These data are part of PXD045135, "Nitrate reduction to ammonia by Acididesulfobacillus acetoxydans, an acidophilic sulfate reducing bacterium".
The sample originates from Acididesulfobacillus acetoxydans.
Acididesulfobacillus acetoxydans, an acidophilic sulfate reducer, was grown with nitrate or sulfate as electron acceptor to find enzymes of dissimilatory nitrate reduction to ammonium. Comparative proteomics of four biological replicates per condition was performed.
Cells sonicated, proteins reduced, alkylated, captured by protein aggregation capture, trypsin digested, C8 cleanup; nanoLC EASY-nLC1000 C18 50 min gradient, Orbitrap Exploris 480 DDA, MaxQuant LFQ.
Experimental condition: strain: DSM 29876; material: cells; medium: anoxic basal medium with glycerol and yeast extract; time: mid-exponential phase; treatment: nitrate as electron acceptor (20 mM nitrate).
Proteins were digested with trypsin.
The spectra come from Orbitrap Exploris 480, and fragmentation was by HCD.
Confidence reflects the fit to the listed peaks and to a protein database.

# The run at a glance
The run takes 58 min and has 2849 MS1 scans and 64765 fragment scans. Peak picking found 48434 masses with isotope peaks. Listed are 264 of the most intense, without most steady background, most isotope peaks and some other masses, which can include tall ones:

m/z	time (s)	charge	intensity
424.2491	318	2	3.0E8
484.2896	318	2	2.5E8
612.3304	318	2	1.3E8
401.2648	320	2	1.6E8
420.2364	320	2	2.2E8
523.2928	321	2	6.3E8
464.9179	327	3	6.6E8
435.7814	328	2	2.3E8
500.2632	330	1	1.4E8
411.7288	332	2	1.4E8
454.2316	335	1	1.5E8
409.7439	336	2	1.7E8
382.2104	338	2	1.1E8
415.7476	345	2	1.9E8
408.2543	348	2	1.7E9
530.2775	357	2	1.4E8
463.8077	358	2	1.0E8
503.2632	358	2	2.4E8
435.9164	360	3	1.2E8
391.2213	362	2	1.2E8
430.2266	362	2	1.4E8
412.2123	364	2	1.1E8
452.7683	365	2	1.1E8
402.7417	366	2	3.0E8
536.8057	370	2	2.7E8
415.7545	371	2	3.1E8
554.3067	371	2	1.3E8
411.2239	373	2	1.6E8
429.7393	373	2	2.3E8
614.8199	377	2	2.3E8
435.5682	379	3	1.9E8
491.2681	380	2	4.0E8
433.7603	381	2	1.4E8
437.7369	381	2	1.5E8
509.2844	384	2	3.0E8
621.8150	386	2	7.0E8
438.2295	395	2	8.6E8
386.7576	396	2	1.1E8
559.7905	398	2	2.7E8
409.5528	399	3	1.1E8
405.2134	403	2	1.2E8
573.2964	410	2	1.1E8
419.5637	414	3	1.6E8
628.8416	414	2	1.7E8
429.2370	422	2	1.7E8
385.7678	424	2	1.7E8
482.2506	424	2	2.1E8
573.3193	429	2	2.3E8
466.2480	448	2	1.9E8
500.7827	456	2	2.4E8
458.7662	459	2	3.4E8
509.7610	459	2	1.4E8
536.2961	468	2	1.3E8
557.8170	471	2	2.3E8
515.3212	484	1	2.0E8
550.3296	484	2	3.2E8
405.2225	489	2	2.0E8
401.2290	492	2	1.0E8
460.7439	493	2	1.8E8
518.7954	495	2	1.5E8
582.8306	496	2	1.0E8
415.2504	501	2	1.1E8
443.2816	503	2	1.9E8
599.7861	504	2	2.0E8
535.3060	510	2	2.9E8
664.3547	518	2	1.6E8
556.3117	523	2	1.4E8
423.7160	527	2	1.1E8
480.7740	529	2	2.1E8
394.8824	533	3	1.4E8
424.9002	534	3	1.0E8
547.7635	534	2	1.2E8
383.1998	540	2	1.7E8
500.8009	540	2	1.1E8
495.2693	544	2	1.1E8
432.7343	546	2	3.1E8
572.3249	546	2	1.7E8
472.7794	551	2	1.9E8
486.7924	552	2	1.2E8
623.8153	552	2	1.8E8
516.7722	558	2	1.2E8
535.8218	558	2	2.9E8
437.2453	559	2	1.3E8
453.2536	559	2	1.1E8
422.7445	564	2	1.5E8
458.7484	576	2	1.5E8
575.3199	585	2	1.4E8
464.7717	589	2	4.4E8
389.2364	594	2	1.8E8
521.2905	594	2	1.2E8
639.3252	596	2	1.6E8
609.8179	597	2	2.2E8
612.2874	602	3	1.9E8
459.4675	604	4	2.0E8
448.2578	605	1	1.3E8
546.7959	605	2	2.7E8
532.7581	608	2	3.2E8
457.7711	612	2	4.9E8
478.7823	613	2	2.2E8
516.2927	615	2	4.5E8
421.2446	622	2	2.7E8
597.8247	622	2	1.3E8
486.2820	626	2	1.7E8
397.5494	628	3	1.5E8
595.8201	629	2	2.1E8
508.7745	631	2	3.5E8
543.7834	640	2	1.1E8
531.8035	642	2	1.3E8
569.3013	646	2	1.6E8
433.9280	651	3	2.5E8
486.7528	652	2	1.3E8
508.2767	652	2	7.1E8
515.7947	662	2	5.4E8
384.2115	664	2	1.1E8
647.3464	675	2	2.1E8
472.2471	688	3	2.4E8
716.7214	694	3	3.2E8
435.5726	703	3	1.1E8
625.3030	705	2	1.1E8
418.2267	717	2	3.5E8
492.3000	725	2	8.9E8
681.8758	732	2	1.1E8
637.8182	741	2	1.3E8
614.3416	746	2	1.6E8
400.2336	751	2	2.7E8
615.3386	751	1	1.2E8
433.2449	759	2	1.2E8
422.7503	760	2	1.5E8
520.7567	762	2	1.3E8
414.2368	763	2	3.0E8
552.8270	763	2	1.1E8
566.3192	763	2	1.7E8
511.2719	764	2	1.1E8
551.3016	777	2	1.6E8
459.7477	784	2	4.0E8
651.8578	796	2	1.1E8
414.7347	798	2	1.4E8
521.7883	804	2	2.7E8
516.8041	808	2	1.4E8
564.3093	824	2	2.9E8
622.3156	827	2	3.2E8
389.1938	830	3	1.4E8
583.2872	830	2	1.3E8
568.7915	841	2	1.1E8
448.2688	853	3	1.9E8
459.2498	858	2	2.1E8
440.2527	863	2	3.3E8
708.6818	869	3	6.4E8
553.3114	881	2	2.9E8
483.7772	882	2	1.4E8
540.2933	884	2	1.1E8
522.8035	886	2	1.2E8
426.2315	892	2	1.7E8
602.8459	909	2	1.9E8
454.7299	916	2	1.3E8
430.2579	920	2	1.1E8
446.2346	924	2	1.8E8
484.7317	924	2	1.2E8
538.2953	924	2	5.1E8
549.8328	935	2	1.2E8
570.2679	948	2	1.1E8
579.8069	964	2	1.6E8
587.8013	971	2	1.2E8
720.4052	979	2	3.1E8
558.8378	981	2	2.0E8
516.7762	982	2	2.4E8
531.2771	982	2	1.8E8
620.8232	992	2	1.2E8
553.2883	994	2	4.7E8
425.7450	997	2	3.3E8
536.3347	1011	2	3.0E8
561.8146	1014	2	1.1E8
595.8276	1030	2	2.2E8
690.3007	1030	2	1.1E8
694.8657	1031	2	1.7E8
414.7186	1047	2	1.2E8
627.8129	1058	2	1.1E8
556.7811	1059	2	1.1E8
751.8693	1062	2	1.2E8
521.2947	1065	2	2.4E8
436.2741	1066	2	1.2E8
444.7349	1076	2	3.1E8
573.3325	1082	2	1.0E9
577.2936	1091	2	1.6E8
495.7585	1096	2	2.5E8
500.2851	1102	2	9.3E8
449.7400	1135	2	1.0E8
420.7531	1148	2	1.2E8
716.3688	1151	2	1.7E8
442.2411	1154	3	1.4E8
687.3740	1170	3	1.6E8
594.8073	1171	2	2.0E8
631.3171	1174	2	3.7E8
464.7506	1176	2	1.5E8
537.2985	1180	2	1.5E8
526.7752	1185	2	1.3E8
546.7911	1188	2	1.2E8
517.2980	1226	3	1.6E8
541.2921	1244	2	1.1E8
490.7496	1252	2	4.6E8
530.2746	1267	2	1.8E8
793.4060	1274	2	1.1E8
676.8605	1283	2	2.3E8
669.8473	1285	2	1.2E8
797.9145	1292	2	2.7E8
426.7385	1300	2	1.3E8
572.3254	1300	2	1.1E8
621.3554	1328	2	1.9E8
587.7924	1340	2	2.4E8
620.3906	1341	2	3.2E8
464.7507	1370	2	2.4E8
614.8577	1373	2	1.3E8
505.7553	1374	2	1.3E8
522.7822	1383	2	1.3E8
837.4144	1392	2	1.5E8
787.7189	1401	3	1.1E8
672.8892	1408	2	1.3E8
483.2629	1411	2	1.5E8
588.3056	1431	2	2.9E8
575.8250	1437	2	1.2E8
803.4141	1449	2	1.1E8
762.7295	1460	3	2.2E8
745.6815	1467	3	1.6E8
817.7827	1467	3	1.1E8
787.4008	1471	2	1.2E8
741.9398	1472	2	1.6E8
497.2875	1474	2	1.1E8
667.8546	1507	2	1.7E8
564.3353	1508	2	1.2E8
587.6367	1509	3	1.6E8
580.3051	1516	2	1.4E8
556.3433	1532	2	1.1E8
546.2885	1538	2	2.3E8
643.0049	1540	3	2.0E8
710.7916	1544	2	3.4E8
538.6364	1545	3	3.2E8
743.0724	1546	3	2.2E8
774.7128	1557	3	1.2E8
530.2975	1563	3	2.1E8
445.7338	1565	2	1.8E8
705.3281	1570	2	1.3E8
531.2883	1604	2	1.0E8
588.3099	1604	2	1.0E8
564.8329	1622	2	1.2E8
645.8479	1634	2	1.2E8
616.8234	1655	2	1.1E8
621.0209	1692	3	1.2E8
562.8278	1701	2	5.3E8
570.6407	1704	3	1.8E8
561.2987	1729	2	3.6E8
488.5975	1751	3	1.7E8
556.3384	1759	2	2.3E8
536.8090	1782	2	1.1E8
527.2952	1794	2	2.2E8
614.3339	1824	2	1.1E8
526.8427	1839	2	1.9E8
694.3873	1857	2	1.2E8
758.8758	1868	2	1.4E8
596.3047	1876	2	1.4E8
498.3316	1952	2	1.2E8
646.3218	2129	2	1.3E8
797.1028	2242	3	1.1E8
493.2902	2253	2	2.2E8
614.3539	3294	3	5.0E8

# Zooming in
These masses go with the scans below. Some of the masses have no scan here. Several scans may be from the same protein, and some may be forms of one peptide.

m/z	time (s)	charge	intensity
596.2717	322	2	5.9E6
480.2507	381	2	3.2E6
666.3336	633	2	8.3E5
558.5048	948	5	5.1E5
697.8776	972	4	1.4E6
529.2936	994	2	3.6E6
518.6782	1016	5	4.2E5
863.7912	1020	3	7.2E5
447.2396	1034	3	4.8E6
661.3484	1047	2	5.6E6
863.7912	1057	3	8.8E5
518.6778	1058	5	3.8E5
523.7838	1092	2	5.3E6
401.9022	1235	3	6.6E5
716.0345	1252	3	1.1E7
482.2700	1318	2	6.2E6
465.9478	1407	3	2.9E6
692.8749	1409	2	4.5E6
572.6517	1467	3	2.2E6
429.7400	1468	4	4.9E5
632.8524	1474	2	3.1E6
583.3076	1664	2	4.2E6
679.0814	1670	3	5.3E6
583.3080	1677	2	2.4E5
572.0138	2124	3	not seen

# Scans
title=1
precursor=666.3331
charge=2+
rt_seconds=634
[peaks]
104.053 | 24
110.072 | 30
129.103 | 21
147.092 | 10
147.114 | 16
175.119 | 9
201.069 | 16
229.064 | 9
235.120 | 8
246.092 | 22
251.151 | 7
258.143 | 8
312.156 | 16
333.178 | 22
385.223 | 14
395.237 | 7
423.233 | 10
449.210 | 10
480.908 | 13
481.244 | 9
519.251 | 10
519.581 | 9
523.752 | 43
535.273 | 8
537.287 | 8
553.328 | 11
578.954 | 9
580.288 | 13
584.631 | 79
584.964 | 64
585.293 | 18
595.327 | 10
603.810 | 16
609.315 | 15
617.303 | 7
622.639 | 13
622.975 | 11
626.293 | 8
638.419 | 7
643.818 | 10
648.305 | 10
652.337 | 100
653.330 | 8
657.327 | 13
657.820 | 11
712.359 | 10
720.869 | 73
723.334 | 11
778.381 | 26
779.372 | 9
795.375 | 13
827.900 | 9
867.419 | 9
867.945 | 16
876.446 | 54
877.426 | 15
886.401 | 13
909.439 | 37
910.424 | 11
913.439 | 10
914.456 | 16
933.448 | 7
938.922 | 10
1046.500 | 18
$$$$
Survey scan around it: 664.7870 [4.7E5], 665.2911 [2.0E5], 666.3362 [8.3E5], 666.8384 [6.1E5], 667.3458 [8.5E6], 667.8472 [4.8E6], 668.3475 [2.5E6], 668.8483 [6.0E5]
Proposed sequence: ATLHNADYIGEK (fairly high, 90%)
Matched peaks: y9 2+ (523.752), y8 (909.439), imm(H) (110.072), y3 (333.178), y1-H2O (129.103), y9 (1046.500), y1 (147.114), y5 (609.315), y7 (795.375), y10 2+ (580.288), parent-H2O 2+ (657.327), b8 (886.401), b7 (723.334), parent-NH3 2+ (657.820), b4 (423.233), y2-H2O (258.143), b5 (537.287), a4 (395.237)

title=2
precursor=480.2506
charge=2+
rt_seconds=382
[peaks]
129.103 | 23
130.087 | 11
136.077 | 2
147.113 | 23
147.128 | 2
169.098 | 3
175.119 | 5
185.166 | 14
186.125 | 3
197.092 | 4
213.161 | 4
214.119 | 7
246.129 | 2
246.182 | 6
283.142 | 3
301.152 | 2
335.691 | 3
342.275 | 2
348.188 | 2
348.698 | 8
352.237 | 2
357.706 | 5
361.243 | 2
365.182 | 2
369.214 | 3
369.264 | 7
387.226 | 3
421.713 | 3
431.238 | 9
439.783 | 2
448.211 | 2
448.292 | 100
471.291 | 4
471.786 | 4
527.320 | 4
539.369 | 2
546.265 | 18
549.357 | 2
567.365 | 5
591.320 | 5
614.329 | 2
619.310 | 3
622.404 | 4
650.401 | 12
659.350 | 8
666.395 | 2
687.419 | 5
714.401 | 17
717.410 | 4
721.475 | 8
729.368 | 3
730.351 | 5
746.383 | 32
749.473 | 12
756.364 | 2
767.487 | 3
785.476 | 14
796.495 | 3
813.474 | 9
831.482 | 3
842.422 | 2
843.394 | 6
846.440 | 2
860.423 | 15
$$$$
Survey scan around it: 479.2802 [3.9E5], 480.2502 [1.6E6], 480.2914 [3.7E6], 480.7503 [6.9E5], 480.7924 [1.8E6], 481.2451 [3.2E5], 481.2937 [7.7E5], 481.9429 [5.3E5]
Proposed sequence: VNSLDQQR (high, 99%)
Matched peaks: y6 (746.383), y4 (546.265), y7 (860.423), y3 (431.238), y5 (659.350), b2 (214.119), y7-NH3 (843.394), y1 (175.119), b2-NH3 (197.092), b3-H2O (283.142), y7-H2O 2+ (421.713), a2 (186.125), y7-H2O (842.422), b3 (301.152), y6-NH3 2+ (365.182)

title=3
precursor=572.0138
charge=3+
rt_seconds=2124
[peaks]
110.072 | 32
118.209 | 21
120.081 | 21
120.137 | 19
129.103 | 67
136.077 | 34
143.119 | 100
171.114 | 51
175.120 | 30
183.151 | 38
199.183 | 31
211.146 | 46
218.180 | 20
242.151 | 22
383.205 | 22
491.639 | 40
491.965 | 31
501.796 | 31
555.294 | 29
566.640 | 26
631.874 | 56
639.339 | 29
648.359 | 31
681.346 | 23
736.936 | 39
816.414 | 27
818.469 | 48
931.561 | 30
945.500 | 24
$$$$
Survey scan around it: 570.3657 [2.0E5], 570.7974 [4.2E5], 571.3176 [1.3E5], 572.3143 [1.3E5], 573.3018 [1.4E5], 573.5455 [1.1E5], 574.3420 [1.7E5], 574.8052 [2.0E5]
Proposed sequence: GLAPLLFALGIHHVGAK (fairly high, 90%)
Matched peaks: a2 (143.119), y1-H2O (129.103), y12 2+ (631.874), b2 (171.114), y8 (818.469), internal PL (211.146), y14 2+ (736.936), internal PL-CO (183.151), imm(H) (110.072), y10 2+ (501.796), y6 (648.359), y9 (931.561), b3 (242.151), imm(F) (120.081)

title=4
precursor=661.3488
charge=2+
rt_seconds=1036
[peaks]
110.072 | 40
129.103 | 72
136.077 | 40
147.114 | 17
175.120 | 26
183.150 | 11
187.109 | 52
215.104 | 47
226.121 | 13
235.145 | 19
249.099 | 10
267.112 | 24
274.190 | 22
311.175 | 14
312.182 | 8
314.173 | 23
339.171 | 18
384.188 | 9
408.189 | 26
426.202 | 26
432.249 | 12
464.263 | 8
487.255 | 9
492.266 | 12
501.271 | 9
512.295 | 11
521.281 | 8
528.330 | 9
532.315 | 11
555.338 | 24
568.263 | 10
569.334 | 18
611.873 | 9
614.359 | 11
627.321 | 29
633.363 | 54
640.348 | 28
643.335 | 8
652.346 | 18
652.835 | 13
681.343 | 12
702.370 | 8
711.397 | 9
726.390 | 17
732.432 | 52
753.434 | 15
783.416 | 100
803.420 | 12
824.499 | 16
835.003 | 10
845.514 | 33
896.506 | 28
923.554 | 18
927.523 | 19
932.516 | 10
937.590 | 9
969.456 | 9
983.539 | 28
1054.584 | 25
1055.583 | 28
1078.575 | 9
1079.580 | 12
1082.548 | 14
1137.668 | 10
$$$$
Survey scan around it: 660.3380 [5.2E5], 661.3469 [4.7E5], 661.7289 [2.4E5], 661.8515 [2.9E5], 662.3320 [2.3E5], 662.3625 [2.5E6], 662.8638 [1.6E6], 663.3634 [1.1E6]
Proposed sequence: (pyro)-EVGASLGVDSLHR (medium, 70%); another sequence or form (very low, 30%)
Matched peaks: y7 (783.416), imm(H) (110.072), y5 (627.321), y10 isotope (1055.583), y8 (896.506), y9 (983.539), b5-H2O (408.189), b5 (426.202), y1 (175.120), y10 (1054.584), parent-H2O 2+ (652.346), b4 (339.171), y6 (726.390), a4 (311.175), parent-NH3 2+ (652.835), y9 2+ (492.266), y4 (512.295), b6-H2O (521.281), y2 (312.182)

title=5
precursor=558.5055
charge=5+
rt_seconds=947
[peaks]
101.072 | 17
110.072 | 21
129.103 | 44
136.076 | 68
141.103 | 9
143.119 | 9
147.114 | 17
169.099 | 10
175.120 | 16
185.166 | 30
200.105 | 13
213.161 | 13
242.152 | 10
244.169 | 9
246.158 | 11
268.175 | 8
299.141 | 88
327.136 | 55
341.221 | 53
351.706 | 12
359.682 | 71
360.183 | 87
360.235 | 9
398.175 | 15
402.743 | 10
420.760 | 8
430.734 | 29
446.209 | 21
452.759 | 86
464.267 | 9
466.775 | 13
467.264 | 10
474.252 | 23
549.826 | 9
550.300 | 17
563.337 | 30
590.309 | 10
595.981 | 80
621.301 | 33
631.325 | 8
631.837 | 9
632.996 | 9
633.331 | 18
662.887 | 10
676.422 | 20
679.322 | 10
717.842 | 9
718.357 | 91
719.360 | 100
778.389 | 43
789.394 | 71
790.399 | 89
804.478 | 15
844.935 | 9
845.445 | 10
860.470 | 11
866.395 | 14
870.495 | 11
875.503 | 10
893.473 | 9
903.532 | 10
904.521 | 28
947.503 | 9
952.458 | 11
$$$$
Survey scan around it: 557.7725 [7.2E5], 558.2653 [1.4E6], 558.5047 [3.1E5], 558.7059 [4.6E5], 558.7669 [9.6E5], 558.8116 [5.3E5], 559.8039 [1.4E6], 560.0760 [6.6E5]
Proposed sequence: GGVHLVLQAQPGANGKPITKDDMDKAK (fairly high, 90%)
Matched peaks: y17 3+ (595.981), y1-H2O (129.103), b6 (563.337), imm(H) (110.072), b7 (676.422), imm(Q) (101.072), y1 (147.114), b8 (804.478), b9 (875.503), b8 2+ (402.743), y17 2+ (893.473), b5 (464.267), y16 2+ (844.935), y11 2+ (631.325)
Likely also present: YYAPPYGER, charge 2, m/z 558.27; its peaks: y1 (175.120), b2 (327.136), b3 (398.175), y5 (621.301), y6 (718.357), y7 (789.394), y8 (952.458)

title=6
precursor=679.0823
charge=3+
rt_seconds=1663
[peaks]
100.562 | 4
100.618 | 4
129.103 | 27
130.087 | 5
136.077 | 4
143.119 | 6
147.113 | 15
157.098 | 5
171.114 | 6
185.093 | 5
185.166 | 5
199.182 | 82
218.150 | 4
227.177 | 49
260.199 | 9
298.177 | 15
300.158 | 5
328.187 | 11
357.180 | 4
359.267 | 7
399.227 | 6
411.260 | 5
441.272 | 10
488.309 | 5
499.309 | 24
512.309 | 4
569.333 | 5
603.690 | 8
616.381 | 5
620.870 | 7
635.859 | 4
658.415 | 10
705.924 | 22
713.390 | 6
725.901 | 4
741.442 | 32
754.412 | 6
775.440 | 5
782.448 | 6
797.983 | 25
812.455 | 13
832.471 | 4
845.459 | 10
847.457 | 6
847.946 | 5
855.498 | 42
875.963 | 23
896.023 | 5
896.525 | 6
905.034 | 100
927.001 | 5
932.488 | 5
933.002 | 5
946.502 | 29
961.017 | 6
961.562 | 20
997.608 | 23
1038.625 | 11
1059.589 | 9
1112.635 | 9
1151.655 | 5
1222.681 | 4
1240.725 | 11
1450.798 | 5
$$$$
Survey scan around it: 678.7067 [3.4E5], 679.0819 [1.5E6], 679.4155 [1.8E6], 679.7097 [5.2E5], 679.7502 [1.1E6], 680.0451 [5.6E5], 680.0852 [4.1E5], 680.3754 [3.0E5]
Proposed sequence: IIVDLAGIKDPNKAVEVLK (high, 99%)
Matched peaks: y17 2+ (905.034), a2 (199.182), b2 (227.177), y16 2+ (855.498), y14 2+ (741.442), y1-H2O (129.103), y15 2+ (797.983), y9 2+ (499.309), y9 (997.608), y13 2+ (705.924), y1 (147.113), y11 (1240.725), internal IVD (328.187), b10 (1038.625), y6 (658.415), b4 (441.272), y2 (260.199), y10 (1112.635), y17 3+ (603.690), y11 2+ (620.870), y3 (359.267), internal GI (171.114), internal VDLA (399.227), y17-NH3 2+ (896.525), internal GI-CO (143.119), y4 (488.309), y1-NH3 (130.087), internal DLA (300.158), y17-H2O 2+ (896.023), internal DLAG (357.180)

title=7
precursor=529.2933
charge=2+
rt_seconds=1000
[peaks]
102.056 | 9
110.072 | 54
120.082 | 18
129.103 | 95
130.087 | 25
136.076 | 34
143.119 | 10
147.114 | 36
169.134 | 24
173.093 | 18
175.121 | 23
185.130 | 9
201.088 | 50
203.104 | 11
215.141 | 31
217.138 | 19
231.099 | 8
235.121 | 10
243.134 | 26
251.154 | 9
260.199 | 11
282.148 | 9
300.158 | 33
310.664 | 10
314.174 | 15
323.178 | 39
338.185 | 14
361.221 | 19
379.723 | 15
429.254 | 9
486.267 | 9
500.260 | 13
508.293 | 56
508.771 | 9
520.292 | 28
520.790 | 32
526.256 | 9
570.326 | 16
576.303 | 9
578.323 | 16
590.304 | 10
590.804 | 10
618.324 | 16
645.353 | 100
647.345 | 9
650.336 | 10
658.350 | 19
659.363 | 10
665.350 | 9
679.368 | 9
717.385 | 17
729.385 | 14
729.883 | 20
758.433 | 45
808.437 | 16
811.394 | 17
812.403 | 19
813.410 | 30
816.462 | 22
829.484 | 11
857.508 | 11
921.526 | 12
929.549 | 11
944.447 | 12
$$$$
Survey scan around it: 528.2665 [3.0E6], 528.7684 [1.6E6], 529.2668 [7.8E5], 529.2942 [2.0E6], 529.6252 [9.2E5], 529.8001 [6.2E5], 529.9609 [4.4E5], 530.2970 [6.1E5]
Proposed sequence: EAVIHFVSR (high, 99%)
Matched peaks: y5 (645.353), y4 (508.293), imm(H) (110.072), b2 (201.088), y6 (758.433), y5 2+ (323.178), b3 (300.158), parent-NH3 2+ (520.790), parent-H2O 2+ (520.292), y1 (175.121), y3 (361.221), imm(F) (120.082), a2 (173.093), y5-H2O 2+ (314.174), y6 2+ (379.723), y7 (857.508), a1 (102.056), internal IH (251.154), y7 2+ (429.254), b3-H2O (282.148), b6-H2O (679.368)

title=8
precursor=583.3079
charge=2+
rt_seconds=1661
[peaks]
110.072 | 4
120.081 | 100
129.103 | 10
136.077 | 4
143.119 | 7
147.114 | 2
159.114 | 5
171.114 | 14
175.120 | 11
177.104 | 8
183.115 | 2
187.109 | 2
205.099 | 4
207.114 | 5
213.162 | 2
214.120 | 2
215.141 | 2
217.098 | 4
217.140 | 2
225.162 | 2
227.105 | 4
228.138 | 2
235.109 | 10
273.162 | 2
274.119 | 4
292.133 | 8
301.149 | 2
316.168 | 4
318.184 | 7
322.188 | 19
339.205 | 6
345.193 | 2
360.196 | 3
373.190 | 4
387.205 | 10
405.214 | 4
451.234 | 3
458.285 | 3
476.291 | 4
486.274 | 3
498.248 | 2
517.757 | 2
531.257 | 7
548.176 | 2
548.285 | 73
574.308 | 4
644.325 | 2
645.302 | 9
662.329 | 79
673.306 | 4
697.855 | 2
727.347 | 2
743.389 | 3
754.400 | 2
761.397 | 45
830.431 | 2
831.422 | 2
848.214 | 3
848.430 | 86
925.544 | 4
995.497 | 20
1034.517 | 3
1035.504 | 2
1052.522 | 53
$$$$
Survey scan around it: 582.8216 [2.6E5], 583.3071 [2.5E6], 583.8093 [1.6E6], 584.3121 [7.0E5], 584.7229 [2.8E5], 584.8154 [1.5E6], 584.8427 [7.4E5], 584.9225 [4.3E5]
Proposed sequence: LGFSVNPEFR (high, 99%)
Matched peaks: imm(F) (120.081), y7 (848.430), y5 (662.329), y4 (548.285), y9 (1052.522), y6 (761.397), y8 (995.497), y2 (322.188), b2 (171.114), y1 (175.120), internal FS (235.109), b4-H2O (387.205), y5-NH3 (645.302), internal GFS (292.133), internal GF-CO (177.104), a2 (143.119), y4-NH3 (531.257), b3 (318.184), internal FS-CO (207.114), internal SV-CO (159.114), internal PE (227.105), internal GF (205.099), b4 (405.214), internal GFS-H2O (274.119), internal FS-H2O (217.098), y3 (451.234), y9-H2O (1034.517), y6-H2O (743.389), b5-H2O (486.274), internal SV (187.109), y9-NH3 (1035.504), internal VN (214.120), y9-H2O 2+ (517.757), y8 2+ (498.248)

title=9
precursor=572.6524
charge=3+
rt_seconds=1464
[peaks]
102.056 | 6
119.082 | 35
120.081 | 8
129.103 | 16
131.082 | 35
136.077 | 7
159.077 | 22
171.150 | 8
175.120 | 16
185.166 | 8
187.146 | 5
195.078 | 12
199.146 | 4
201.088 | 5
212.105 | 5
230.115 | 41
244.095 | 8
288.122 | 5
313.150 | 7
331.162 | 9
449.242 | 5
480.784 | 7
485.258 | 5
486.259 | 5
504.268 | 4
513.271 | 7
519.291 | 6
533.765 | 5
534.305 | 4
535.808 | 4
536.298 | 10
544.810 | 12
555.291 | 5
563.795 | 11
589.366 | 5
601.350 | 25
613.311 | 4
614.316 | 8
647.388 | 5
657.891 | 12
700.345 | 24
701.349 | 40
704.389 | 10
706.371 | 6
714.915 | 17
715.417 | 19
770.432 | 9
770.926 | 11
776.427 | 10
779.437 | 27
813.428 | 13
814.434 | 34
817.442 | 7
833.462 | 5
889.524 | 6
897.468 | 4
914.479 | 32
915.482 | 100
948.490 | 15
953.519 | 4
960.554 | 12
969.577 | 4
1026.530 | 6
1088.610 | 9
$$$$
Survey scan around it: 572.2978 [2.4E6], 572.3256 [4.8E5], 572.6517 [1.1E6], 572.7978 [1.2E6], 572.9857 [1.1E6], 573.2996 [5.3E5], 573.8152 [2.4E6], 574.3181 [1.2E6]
Proposed sequence: SAENLLQAIEKSKER (high, 99%)
Matched peaks: a2 (131.082), y13 2+ (779.437), y10 2+ (601.350), b2 (159.077), y12 2+ isotope (715.417), y12 2+ (714.915), y1 (175.120), y11 2+ (657.891), y9 2+ (544.810), y8 (960.554), y13-NH3 2+ (770.926), y6 (776.427), y9-NH3 2+ (536.298), y13-H2O 2+ (770.432), y9 (1088.610), y8 2+ (480.784), y7 (889.524), imm(E) (102.056), y4 (519.291), y5 (647.388), b3 (288.122), y9-H2O 2+ (535.808)
Likely also present: TQTLSQYFR, charge 2, m/z 572.30; its peaks: b2 (230.115), b3 (331.162), y4 (613.311), y5 (700.345), y6 (813.428), y7 (914.479)

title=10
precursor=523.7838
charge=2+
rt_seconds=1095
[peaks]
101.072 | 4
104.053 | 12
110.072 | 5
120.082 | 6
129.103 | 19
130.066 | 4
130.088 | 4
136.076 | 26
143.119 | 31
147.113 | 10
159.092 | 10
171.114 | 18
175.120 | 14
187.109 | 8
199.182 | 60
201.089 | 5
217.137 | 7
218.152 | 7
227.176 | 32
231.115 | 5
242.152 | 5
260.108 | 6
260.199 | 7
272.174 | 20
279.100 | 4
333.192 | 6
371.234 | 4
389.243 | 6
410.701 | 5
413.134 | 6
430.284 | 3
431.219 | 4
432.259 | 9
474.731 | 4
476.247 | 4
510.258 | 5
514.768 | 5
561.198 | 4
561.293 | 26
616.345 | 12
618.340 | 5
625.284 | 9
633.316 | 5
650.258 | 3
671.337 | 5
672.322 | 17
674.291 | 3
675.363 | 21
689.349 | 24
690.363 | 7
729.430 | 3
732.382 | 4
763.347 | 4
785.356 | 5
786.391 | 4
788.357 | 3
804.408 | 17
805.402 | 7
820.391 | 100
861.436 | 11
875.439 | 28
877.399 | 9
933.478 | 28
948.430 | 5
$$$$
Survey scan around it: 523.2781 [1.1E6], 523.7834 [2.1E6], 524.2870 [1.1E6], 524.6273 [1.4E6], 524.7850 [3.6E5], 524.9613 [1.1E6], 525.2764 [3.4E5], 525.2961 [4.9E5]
Proposed sequence: ILMQGDELK (high, 99%)
Matched peaks: y7 (820.391), a2 (199.182), b2 (227.176), y8 (933.478), y5 (561.293), y6 (689.349), y1-H2O (129.103), y6-NH3 (672.322), imm(M) (104.053), y1 (147.113), y2 (260.199), internal MQ (260.108), y3 (389.243), y7 2+ (410.701), y6-H2O (671.337), y3-H2O (371.234), y1-NH3 (130.088), imm(Q) (101.072)
Likely also present: AVAEGWVSAR, charge 2, m/z 523.28; its peaks: b2 (171.114), y1 (175.120), b3 (242.152), y3 (333.192), y4 (432.259), y5 (618.340), y6 (675.363), y7 (804.408), y8 (875.439)

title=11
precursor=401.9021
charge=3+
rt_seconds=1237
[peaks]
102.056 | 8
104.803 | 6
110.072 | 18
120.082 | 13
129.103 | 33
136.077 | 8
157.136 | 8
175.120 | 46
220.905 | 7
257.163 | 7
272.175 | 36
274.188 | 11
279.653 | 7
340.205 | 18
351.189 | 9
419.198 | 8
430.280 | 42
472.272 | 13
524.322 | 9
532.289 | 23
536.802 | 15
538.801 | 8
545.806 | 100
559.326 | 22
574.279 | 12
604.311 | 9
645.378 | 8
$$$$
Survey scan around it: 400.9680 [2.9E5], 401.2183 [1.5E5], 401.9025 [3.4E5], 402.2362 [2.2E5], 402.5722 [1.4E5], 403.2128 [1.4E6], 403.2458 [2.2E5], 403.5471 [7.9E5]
Proposed sequence: IFRDIEGVVR (high, 99%)
Matched peaks: y9 2+ (545.806), y1 (175.120), y4 (430.280), b4 (532.289), y5 (559.326), y9-H2O 2+ (536.802), imm(F) (120.082), y8 2+ (472.272), y2 (274.188), b5 (645.378), imm(E) (102.056), y2-NH3 (257.163)

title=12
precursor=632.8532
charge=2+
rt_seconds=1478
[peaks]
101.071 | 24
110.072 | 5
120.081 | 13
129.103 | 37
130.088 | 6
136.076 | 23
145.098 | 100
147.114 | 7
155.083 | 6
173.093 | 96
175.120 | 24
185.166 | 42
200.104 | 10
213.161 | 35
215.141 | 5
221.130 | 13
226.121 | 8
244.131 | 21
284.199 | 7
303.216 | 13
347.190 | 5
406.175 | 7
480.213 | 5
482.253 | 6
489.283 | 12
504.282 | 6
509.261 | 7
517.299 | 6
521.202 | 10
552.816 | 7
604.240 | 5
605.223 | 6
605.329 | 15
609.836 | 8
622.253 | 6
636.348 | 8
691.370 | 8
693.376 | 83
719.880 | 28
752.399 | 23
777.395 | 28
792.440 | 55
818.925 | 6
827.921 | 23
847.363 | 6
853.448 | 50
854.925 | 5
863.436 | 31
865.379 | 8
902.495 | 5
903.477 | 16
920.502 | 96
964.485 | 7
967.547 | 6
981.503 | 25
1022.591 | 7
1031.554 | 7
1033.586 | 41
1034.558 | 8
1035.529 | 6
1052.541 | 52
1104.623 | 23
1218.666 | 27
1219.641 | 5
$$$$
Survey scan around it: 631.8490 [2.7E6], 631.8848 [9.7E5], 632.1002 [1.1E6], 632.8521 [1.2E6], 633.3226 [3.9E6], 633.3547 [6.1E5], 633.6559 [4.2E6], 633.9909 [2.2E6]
Proposed sequence: VLAQTFTSLER (high, 99%)
Matched peaks: y9 (1052.541), y7 (853.448), a2 (185.166), b2 (213.161), y8 (981.503), y1 (175.120), imm(Q) (101.071), y6 (752.399), y5 (605.329), imm(F) (120.081), b3 (284.199), y8-NH3 (964.485), y4 (504.282), y8-H2O 2+ (482.253)
Likely also present: TAATDGYNAIQVGFGEKR, charge 3, m/z 633.32; its peaks: b2 (173.093), b3 (244.131), y2 (303.216), y4 (489.283), y5 (636.348), y6 (693.376), y7 (792.440), b9 (865.379), y8 (920.502), y9 (1033.586), y10 (1104.623), y11 (1218.666)

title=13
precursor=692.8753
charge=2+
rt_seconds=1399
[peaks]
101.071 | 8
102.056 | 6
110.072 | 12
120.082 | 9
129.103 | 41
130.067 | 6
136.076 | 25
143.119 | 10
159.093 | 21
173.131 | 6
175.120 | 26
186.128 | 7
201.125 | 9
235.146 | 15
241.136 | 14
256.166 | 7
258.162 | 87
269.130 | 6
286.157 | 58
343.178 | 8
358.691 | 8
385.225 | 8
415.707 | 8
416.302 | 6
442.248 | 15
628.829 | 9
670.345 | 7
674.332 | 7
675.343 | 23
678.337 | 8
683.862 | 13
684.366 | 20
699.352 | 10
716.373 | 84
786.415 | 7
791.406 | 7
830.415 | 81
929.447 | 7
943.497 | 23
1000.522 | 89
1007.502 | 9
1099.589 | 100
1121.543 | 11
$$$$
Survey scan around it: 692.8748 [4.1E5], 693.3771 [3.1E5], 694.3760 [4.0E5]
Proposed sequence: WVVGINPQTNTR (high, 99%)
Matched peaks: y10 (1099.589), y9 (1000.522), a2 (258.162), y6 (716.373), y7 (830.415), b2 (286.157), y1 (175.120), y8 (943.497), imm(W) (159.093), parent-NH3 2+ (684.366), b4 (442.248), parent-H2O 2+ (683.862), y6-NH3 (699.352), imm(Q) (101.071), y7 2+ (415.707), b3 (385.225), y6 2+ (358.691), internal VVG (256.166)

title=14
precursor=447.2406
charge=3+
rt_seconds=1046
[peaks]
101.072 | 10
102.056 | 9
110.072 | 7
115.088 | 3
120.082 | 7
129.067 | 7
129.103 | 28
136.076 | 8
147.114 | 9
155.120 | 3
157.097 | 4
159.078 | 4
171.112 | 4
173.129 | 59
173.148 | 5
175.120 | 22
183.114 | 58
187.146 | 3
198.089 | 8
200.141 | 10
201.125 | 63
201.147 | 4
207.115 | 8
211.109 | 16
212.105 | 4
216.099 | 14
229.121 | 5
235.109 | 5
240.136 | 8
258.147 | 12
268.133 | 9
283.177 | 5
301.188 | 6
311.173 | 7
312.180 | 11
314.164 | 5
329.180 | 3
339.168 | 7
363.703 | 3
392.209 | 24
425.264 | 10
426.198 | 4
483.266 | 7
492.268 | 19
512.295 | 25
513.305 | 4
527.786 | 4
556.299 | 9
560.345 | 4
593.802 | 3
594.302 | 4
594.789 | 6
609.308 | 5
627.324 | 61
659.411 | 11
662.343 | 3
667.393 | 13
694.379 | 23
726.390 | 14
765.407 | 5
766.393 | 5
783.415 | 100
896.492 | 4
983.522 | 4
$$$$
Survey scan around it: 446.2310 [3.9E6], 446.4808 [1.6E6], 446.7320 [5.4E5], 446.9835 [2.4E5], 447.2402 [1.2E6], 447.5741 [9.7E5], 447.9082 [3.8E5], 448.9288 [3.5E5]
Proposed sequence: EVGASLGVDSLHR (high, 99%)
Matched peaks: y7 (783.415), a2 (201.125), y5 (627.324), internal VG-CO (129.103), y4 (512.295), y7 2+ (392.209), y1 (175.120), y9 2+ (492.268), b2-H2O (211.109), internal GAS (216.099), y6 (726.390), a3 (258.147), y2 (312.180), y3 (425.264), internal GA-CO (101.072), y11 2+ (556.299), a1 (102.056), b3-H2O (268.133), internal GAS-H2O (198.089), internal GA (129.067), imm(H) (110.072), b4-H2O (339.168), y9-H2O 2+ (483.266), y5 2+ (314.164), y5-H2O (609.308), y7-H2O (765.407), b2 (229.121), y7-NH3 (766.393), internal VG (157.097), internal LG (171.112), y10 2+ (527.786), y9 (983.522), internal AS (159.078), y8 (896.492), b5-H2O (426.198), internal GASL (329.180), y6 2+ (363.703)

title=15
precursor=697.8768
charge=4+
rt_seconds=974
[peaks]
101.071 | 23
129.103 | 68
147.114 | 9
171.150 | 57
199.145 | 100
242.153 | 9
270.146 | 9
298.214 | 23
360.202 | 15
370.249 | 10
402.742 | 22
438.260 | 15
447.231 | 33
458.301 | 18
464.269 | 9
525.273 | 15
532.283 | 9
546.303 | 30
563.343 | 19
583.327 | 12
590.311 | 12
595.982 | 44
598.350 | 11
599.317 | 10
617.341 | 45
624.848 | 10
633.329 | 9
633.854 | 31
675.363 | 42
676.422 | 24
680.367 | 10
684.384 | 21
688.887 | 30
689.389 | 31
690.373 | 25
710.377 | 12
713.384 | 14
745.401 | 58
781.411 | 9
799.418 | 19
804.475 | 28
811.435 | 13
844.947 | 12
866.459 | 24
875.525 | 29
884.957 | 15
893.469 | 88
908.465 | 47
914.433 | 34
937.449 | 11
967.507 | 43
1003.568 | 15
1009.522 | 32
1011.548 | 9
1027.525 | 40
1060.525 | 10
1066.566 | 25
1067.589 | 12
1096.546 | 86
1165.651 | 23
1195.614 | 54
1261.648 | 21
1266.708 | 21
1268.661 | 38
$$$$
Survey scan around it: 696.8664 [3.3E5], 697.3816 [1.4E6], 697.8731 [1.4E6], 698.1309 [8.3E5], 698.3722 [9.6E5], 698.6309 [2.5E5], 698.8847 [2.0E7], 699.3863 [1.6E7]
Same neutral mass as scan 5, in a different charge state and at about the same time. The peaks in common include that scan's b6, b7, b8, b8 2+, y1, y16 2+, y17 2+ and y17 3+.
Proposed sequence: GGVHLVLQAQPGANGKPITKDDMDKAK (fairly high, 90%)
Matched peaks: y17 2+ (893.469), y1-H2O (129.103), y17 3+ (595.982), b9 (875.525), b8 (804.475), b7 (676.422), imm(Q) (101.071), b8 2+ (402.742), y11 (1261.648), b6 (563.343), b10 (1003.568), y17-NH3 2+ (884.957), b9 2+ (438.260), y16 2+ (844.947), b5 (464.269), y1 (147.114)
Likely also present: VVVSTYQAVSGAGR, charge 2, m/z 697.38; its peaks: b2 (199.145), b3 (298.214), y4 (360.202), y5 (447.231), y6 (546.303), y7 (617.341), y8 (745.401), y9 (908.465), y11 (1096.546), y12 (1195.614)

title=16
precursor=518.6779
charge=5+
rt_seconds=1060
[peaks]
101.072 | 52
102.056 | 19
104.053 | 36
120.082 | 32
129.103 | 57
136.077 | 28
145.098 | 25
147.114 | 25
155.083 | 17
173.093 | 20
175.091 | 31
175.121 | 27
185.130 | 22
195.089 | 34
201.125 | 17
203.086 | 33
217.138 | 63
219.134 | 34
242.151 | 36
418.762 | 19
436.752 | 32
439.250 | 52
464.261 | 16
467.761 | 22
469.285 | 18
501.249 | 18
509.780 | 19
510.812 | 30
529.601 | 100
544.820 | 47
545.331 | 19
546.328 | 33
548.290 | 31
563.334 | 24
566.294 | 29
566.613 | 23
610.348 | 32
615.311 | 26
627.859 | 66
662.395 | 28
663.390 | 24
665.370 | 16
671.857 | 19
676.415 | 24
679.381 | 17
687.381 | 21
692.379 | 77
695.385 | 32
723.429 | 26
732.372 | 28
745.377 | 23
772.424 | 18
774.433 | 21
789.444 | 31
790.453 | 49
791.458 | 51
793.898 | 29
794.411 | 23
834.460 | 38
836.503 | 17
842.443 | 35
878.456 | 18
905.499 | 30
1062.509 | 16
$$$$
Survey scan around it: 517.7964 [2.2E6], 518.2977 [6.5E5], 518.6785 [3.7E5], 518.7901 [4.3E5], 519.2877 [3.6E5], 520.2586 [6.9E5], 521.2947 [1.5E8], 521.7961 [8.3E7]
Compared with scan 15, the neutral mass is about 199.12 Da lighter. Recurring here: that scan's b5, b6, b7 and y1. Moved by the same mass, divided by the ion's charge: that scan's y11 to 1062.509 (y9 here), y16 2+ to 745.377 (y14 2+ here), y17 2+ to 793.898 (y15 2+ here), y17 3+ to 529.601 (y15 3+ here).
Proposed sequence: GGVHLVLQAQPGANGKPITKDDMDK (fairly high, 90%)
Matched peaks: y15 3+ (529.601), y1-H2O (129.103), imm(Q) (101.072), imm(M) (104.053), y15 2+ (793.898), y11-H2O 2+ (615.311), y1 (147.114), b6 (563.334), b7 (676.415), y14 2+ (745.377), b14 2+ (671.857), b5 (464.261), y9 (1062.509)

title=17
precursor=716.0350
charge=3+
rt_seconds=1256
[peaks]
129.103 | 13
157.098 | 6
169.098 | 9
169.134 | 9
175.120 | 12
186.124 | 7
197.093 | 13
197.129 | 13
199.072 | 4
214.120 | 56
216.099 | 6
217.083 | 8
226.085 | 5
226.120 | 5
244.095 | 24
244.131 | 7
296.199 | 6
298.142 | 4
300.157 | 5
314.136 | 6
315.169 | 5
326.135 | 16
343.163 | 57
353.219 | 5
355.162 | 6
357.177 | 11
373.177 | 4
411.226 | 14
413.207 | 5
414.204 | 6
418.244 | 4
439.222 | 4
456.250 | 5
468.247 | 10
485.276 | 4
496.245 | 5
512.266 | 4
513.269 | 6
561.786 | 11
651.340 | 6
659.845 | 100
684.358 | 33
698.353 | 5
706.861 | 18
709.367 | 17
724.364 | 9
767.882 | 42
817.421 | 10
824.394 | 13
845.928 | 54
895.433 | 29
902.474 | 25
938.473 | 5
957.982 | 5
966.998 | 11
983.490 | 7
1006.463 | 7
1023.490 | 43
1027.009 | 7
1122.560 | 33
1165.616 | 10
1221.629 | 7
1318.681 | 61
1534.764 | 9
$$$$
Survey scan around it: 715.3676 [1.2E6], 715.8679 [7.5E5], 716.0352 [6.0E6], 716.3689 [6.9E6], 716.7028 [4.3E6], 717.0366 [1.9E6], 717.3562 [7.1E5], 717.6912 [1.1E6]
Proposed sequence: VNELGVSEPVVQADYQKDR (high, 99%)
Matched peaks: y11 2+ (659.845), y11 (1318.681), b3 (343.163), b2 (214.120), y15 2+ (845.928), y8 (1023.490), y13 2+ (767.882), y9 (1122.560), y7 (895.433), y16 2+ (902.474), internal NE (244.095), y5 (709.367), b3-NH3 (326.135), b2-NH3 (197.093), internal PV (197.129), y6 (824.394), internal GV-CO (129.103), y1 (175.120), y9 2+ (561.786), y17 2+ (966.998), internal NEL (357.177), y14 2+ (817.421), y13 (1534.764), internal PV-CO (169.134), y12 2+ (724.364), internal SE (217.083), y8-NH3 (1006.463), y10 (1221.629), internal KD (244.131), a2 (186.124), internal NELG (414.204), internal GV (157.098), internal PVV (296.199), b5 (513.269), internal SEP (314.136), internal NE-CO (216.099), y17-H2O 2+ (957.982), internal NE-H2O (226.085), b4 (456.250), internal VSEP (413.207), b5-NH3 (496.245), a3 (315.169), internal ELG (300.157), a5 (485.276), y3 (418.244), internal SE-H2O (199.072), b4-NH3 (439.222)

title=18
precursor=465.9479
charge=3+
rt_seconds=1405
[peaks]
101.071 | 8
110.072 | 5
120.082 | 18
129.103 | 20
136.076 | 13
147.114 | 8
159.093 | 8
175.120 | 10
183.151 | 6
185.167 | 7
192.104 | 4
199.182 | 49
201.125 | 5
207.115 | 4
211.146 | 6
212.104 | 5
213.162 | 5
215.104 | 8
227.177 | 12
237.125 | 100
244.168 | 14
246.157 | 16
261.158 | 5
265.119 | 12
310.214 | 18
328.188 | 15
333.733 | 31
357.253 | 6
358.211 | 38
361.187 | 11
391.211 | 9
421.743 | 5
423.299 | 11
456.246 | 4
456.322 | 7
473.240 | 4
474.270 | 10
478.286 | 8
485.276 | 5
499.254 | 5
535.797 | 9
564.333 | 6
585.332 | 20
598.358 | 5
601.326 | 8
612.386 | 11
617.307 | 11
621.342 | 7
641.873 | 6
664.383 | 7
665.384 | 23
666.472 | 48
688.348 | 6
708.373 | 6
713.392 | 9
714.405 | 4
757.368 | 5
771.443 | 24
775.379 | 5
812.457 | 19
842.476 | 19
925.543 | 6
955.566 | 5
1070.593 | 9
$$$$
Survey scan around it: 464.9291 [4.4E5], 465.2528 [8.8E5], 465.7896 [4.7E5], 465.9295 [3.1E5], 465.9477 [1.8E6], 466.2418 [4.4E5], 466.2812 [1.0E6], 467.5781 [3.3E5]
Against scan 6, the neutral mass is about 639.40 Da lighter. The peaks in common include that scan's b2 and y1. Shifted by that mass, divided by the ion's charge: scan 6's y9 to 358.211 (y3 here), y10 to 473.240 (y4 here), y11 to 601.326 (y5 here), y14 2+ to 421.743 (y8 2+ here), y15 2+ to 478.286 (y9 2+ here).
Proposed sequence: IIVDLAGIKDPNK (high, 99%)
Matched peaks: y4 2+ (237.125), a2 (199.182), y3 (358.211), y7 (771.443), y11 2+ (585.332), y1-H2O (129.103), y8 (842.476), internal IVD (328.188), b2 (227.177), y10 2+ (535.797), y10 (1070.593), y1 (147.114), y5 (601.326), internal VD (215.104), y9 2+ (478.286), internal IV-CO (185.167), y12 2+ (641.873), y8 2+ (421.743), y2 (261.158), internal IV (213.162), internal PN (212.104), y9 (955.566), y4 (473.240)
Likely also present: SRFPEASFIDAR, charge 3, m/z 465.91; its peaks: y1 (175.120), y2 (246.157), y3 (361.187), b3 (391.211), y4 (474.270), b5 (617.307), y5 (621.342), b6 (688.348), y6 (708.373), b7 (775.379)

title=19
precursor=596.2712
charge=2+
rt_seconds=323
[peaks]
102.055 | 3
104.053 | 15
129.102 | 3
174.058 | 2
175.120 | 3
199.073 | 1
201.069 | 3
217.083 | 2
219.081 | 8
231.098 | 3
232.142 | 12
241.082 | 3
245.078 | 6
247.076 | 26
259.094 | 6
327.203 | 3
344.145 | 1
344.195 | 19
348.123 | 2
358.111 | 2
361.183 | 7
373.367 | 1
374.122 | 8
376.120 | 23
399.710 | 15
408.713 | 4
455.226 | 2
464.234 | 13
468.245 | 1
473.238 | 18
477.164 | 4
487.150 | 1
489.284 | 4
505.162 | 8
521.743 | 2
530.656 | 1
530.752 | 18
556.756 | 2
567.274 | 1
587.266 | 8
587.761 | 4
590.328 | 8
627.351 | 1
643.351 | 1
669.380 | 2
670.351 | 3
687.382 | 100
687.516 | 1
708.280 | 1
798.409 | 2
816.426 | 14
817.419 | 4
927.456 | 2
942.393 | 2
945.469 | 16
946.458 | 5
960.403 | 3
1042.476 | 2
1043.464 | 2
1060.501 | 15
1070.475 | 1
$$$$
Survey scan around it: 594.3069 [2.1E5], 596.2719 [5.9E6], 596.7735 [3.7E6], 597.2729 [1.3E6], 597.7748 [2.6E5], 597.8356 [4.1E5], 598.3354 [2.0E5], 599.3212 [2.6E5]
Proposed sequence: MDEEPTKEGR (high, 99%)
Matched peaks: y6 (687.382), b2 (247.076), b3 (376.120), y6 2+ (344.195), y9 2+ (530.752), y8 2+ (473.238), y8 (945.469), y7-H2O 2+ (399.710), y9 (1060.501), imm(M) (104.053), y7 (816.426), y8-H2O 2+ (464.234), y2 (232.142), b4 (505.162), a2 (219.081), y5 (590.328), internal DEE (374.122), parent-H2O 2+ (587.266), y3 (361.183), internal DE (245.078), internal EE (259.094), y4 (489.284), a4 (477.164), parent-NH3 2+ (587.761), y7 2+ (408.713), b8 (960.403), y6-NH3 (670.351), internal PTK (327.203), internal EE-H2O (241.082), imm(E) (102.055), internal EE-CO (231.098), y1 (175.120), y9-H2O 2+ (521.743), a3 (348.123), y8-H2O (927.456), y9-H2O (1042.476), internal DE-CO (217.083), b8-H2O (942.393), y7-H2O (798.409), b3-H2O (358.111), y9-NH3 (1043.464), b4-H2O (487.150)

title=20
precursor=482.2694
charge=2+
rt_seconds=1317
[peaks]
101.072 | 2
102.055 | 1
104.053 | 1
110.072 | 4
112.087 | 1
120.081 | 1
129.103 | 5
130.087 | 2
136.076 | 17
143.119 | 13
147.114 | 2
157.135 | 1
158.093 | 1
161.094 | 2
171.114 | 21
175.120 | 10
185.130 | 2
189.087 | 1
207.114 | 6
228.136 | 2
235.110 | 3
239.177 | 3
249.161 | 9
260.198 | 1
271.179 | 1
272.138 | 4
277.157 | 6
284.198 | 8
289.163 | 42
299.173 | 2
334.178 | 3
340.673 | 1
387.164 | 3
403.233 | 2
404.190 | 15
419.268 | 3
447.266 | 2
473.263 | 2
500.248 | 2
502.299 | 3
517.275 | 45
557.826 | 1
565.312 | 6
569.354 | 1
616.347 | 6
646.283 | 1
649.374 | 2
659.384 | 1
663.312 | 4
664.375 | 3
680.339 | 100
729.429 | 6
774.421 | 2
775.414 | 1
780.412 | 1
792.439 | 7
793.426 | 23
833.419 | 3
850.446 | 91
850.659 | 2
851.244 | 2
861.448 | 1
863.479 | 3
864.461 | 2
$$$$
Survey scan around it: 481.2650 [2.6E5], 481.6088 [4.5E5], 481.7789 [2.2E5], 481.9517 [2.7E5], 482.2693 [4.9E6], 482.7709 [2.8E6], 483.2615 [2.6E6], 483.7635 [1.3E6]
Proposed sequence: IGIYLDNR (high, 99%)
Matched peaks: y5 (680.339), y7 (850.446), y4 (517.275), y2 (289.163), y6 (793.426), b2 (171.114), imm(Y) (136.076), y3 (404.190), a2 (143.119), y1 (175.120), internal IY-CO (249.161), b3 (284.198), internal IY (277.157), y2-NH3 (272.138), y5-NH3 (663.312), internal GIY (334.178), y7-NH3 (833.419), a4 (419.268), y3-NH3 (387.164), y4-NH3 (500.248), parent-H2O 2+ (473.263), b4 (447.266), y5 2+ (340.673), imm(R-NH3) (112.087), y6-H2O (775.414), y1-NH3 (158.093)

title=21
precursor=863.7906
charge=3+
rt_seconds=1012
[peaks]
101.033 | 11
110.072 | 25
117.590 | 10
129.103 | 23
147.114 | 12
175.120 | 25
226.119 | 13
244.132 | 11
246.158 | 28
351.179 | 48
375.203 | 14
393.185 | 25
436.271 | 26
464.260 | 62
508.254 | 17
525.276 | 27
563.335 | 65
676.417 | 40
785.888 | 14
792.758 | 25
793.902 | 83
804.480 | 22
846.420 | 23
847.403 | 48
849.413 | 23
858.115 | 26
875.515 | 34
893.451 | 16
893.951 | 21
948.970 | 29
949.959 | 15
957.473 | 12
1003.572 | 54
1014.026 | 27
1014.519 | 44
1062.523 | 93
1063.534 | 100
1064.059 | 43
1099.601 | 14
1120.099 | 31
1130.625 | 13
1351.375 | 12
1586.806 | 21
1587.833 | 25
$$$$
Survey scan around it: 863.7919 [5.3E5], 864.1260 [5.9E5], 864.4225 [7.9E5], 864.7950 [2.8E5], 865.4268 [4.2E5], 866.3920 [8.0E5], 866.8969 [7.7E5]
The same neutral mass as scan 16, at another charge. The peaks in common include scan 16's b5, b6, b7, y1, y9 and y15 2+.
Proposed sequence: GGVHLVLQAQPGANGKPITKDDMDK (fairly high, 90%)
Matched peaks: y9 isotope (1063.534), y9 (1062.523), y15 2+ (793.902), b6 (563.335), b5 (464.260), b10 (1003.572), b4 (351.179), y19 2+ isotope (1014.519), b7 (676.417), b9 (875.515), y21 2+ (1120.099), y18-NH3 2+ (948.970), y19 2+ (1014.026), parent-NH3 3+ (858.115), a5 (436.271), imm(H) (110.072), y3 (393.185), y22 3+ (792.758), y1-H2O (129.103), y16-NH3 2+ (849.413), b8 (804.480), y17 2+ isotope (893.951), y15 (1586.806), y17 2+ (893.451), internal QP (226.119), y1 (147.114), y18 2+ (957.473), y2-H2O (244.132)

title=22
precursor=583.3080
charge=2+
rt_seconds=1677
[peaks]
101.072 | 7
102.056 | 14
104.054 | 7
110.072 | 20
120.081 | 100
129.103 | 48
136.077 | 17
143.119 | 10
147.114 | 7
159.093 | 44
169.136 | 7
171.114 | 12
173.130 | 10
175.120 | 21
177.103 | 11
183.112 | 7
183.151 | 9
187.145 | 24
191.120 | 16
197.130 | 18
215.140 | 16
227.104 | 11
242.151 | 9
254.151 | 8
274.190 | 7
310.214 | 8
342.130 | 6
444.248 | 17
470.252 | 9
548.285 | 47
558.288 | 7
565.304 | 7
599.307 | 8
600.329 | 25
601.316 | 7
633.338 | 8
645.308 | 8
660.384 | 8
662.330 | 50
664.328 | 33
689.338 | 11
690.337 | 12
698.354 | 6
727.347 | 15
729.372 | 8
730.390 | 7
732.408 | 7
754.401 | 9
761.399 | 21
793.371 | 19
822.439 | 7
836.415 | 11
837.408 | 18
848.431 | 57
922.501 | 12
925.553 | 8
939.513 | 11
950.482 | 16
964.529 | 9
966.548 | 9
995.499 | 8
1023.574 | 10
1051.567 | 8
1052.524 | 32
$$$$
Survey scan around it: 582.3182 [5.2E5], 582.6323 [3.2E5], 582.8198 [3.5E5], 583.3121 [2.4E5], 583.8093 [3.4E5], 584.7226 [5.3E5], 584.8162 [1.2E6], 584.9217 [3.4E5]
Same precursor as scan 8 and at about the same time. Recurring here: scan 8's b2, y1, y4, y5, y6, y7, y8 and y9.
Proposed sequence: LGFSVNPEFR (high, 99%)
Matched peaks: imm(F) (120.081), y7 (848.431), y5 (662.330), y4 (548.285), y9 (1052.524), y6 (761.399), y1 (175.120), imm(E) (102.056), b2 (171.114), a2 (143.119), y8 (995.499), y5-NH3 (645.308), b7-NH3 (698.354)

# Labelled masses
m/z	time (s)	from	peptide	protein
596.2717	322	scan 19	MDEEPTKEGR	ligA
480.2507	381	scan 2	VNSLDQQR	ligA
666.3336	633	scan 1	ATLHNADYIGEK	ligA
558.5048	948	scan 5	GGVHLVLQAQPGANGKPITKDDMDKAK	secD
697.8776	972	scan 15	GGVHLVLQAQPGANGKPITKDDMDKAK	secD
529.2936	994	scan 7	EAVIHFVSR	ligA
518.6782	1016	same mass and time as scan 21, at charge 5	GGVHLVLQAQPGANGKPITKDDMDK	secD
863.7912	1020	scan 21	GGVHLVLQAQPGANGKPITKDDMDK	secD
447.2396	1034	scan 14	EVGASLGVDSLHR	secD
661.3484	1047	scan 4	(pyro)-EVGASLGVDSLHR (uncertain)	secD, if the peptide is right
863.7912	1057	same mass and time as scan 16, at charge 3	GGVHLVLQAQPGANGKPITKDDMDK	secD
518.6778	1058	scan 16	GGVHLVLQAQPGANGKPITKDDMDK	secD
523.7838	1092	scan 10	ILMQGDELK	secD
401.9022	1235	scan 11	IFRDIEGVVR	ligA
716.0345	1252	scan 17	VNELGVSEPVVQADYQKDR	secD
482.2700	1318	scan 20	IGIYLDNR	secD
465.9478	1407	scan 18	IIVDLAGIKDPNK	secD
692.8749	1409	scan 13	WVVGINPQTNTR	secD
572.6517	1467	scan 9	SAENLLQAIEKSKER	ligA
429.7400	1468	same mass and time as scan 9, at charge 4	SAENLLQAIEKSKER	ligA
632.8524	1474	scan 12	VLAQTFTSLER	ligA
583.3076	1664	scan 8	LGFSVNPEFR	ligA
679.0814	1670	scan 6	IIVDLAGIKDPNKAVEVLK	secD
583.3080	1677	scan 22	LGFSVNPEFR	ligA
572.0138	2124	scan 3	GLAPLLFALGIHHVGAK	ligA

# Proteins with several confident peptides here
- Scans 1, 2, 3, 7, 8, 9, 11, 12, 19 and 22: 9 peptides of DNA ligase (ligA, A0A8S0XZ62). These scans cover residues 1-10, 280-299, 322-329, 387-398, 468-476, 522-553 and 557-567 of its 713 residues.
- Scans 5, 6, 10, 13, 14, 15, 16, 17, 18, 20 and 21: 9 peptides of Protein translocase subunit SecD (secD, A0A8S0WYV4). These scans cover residues 42-68, 75-112, 126-134, 172-179, 229-241 and 391-402 of its 410 residues. Scan 4 may belong here too.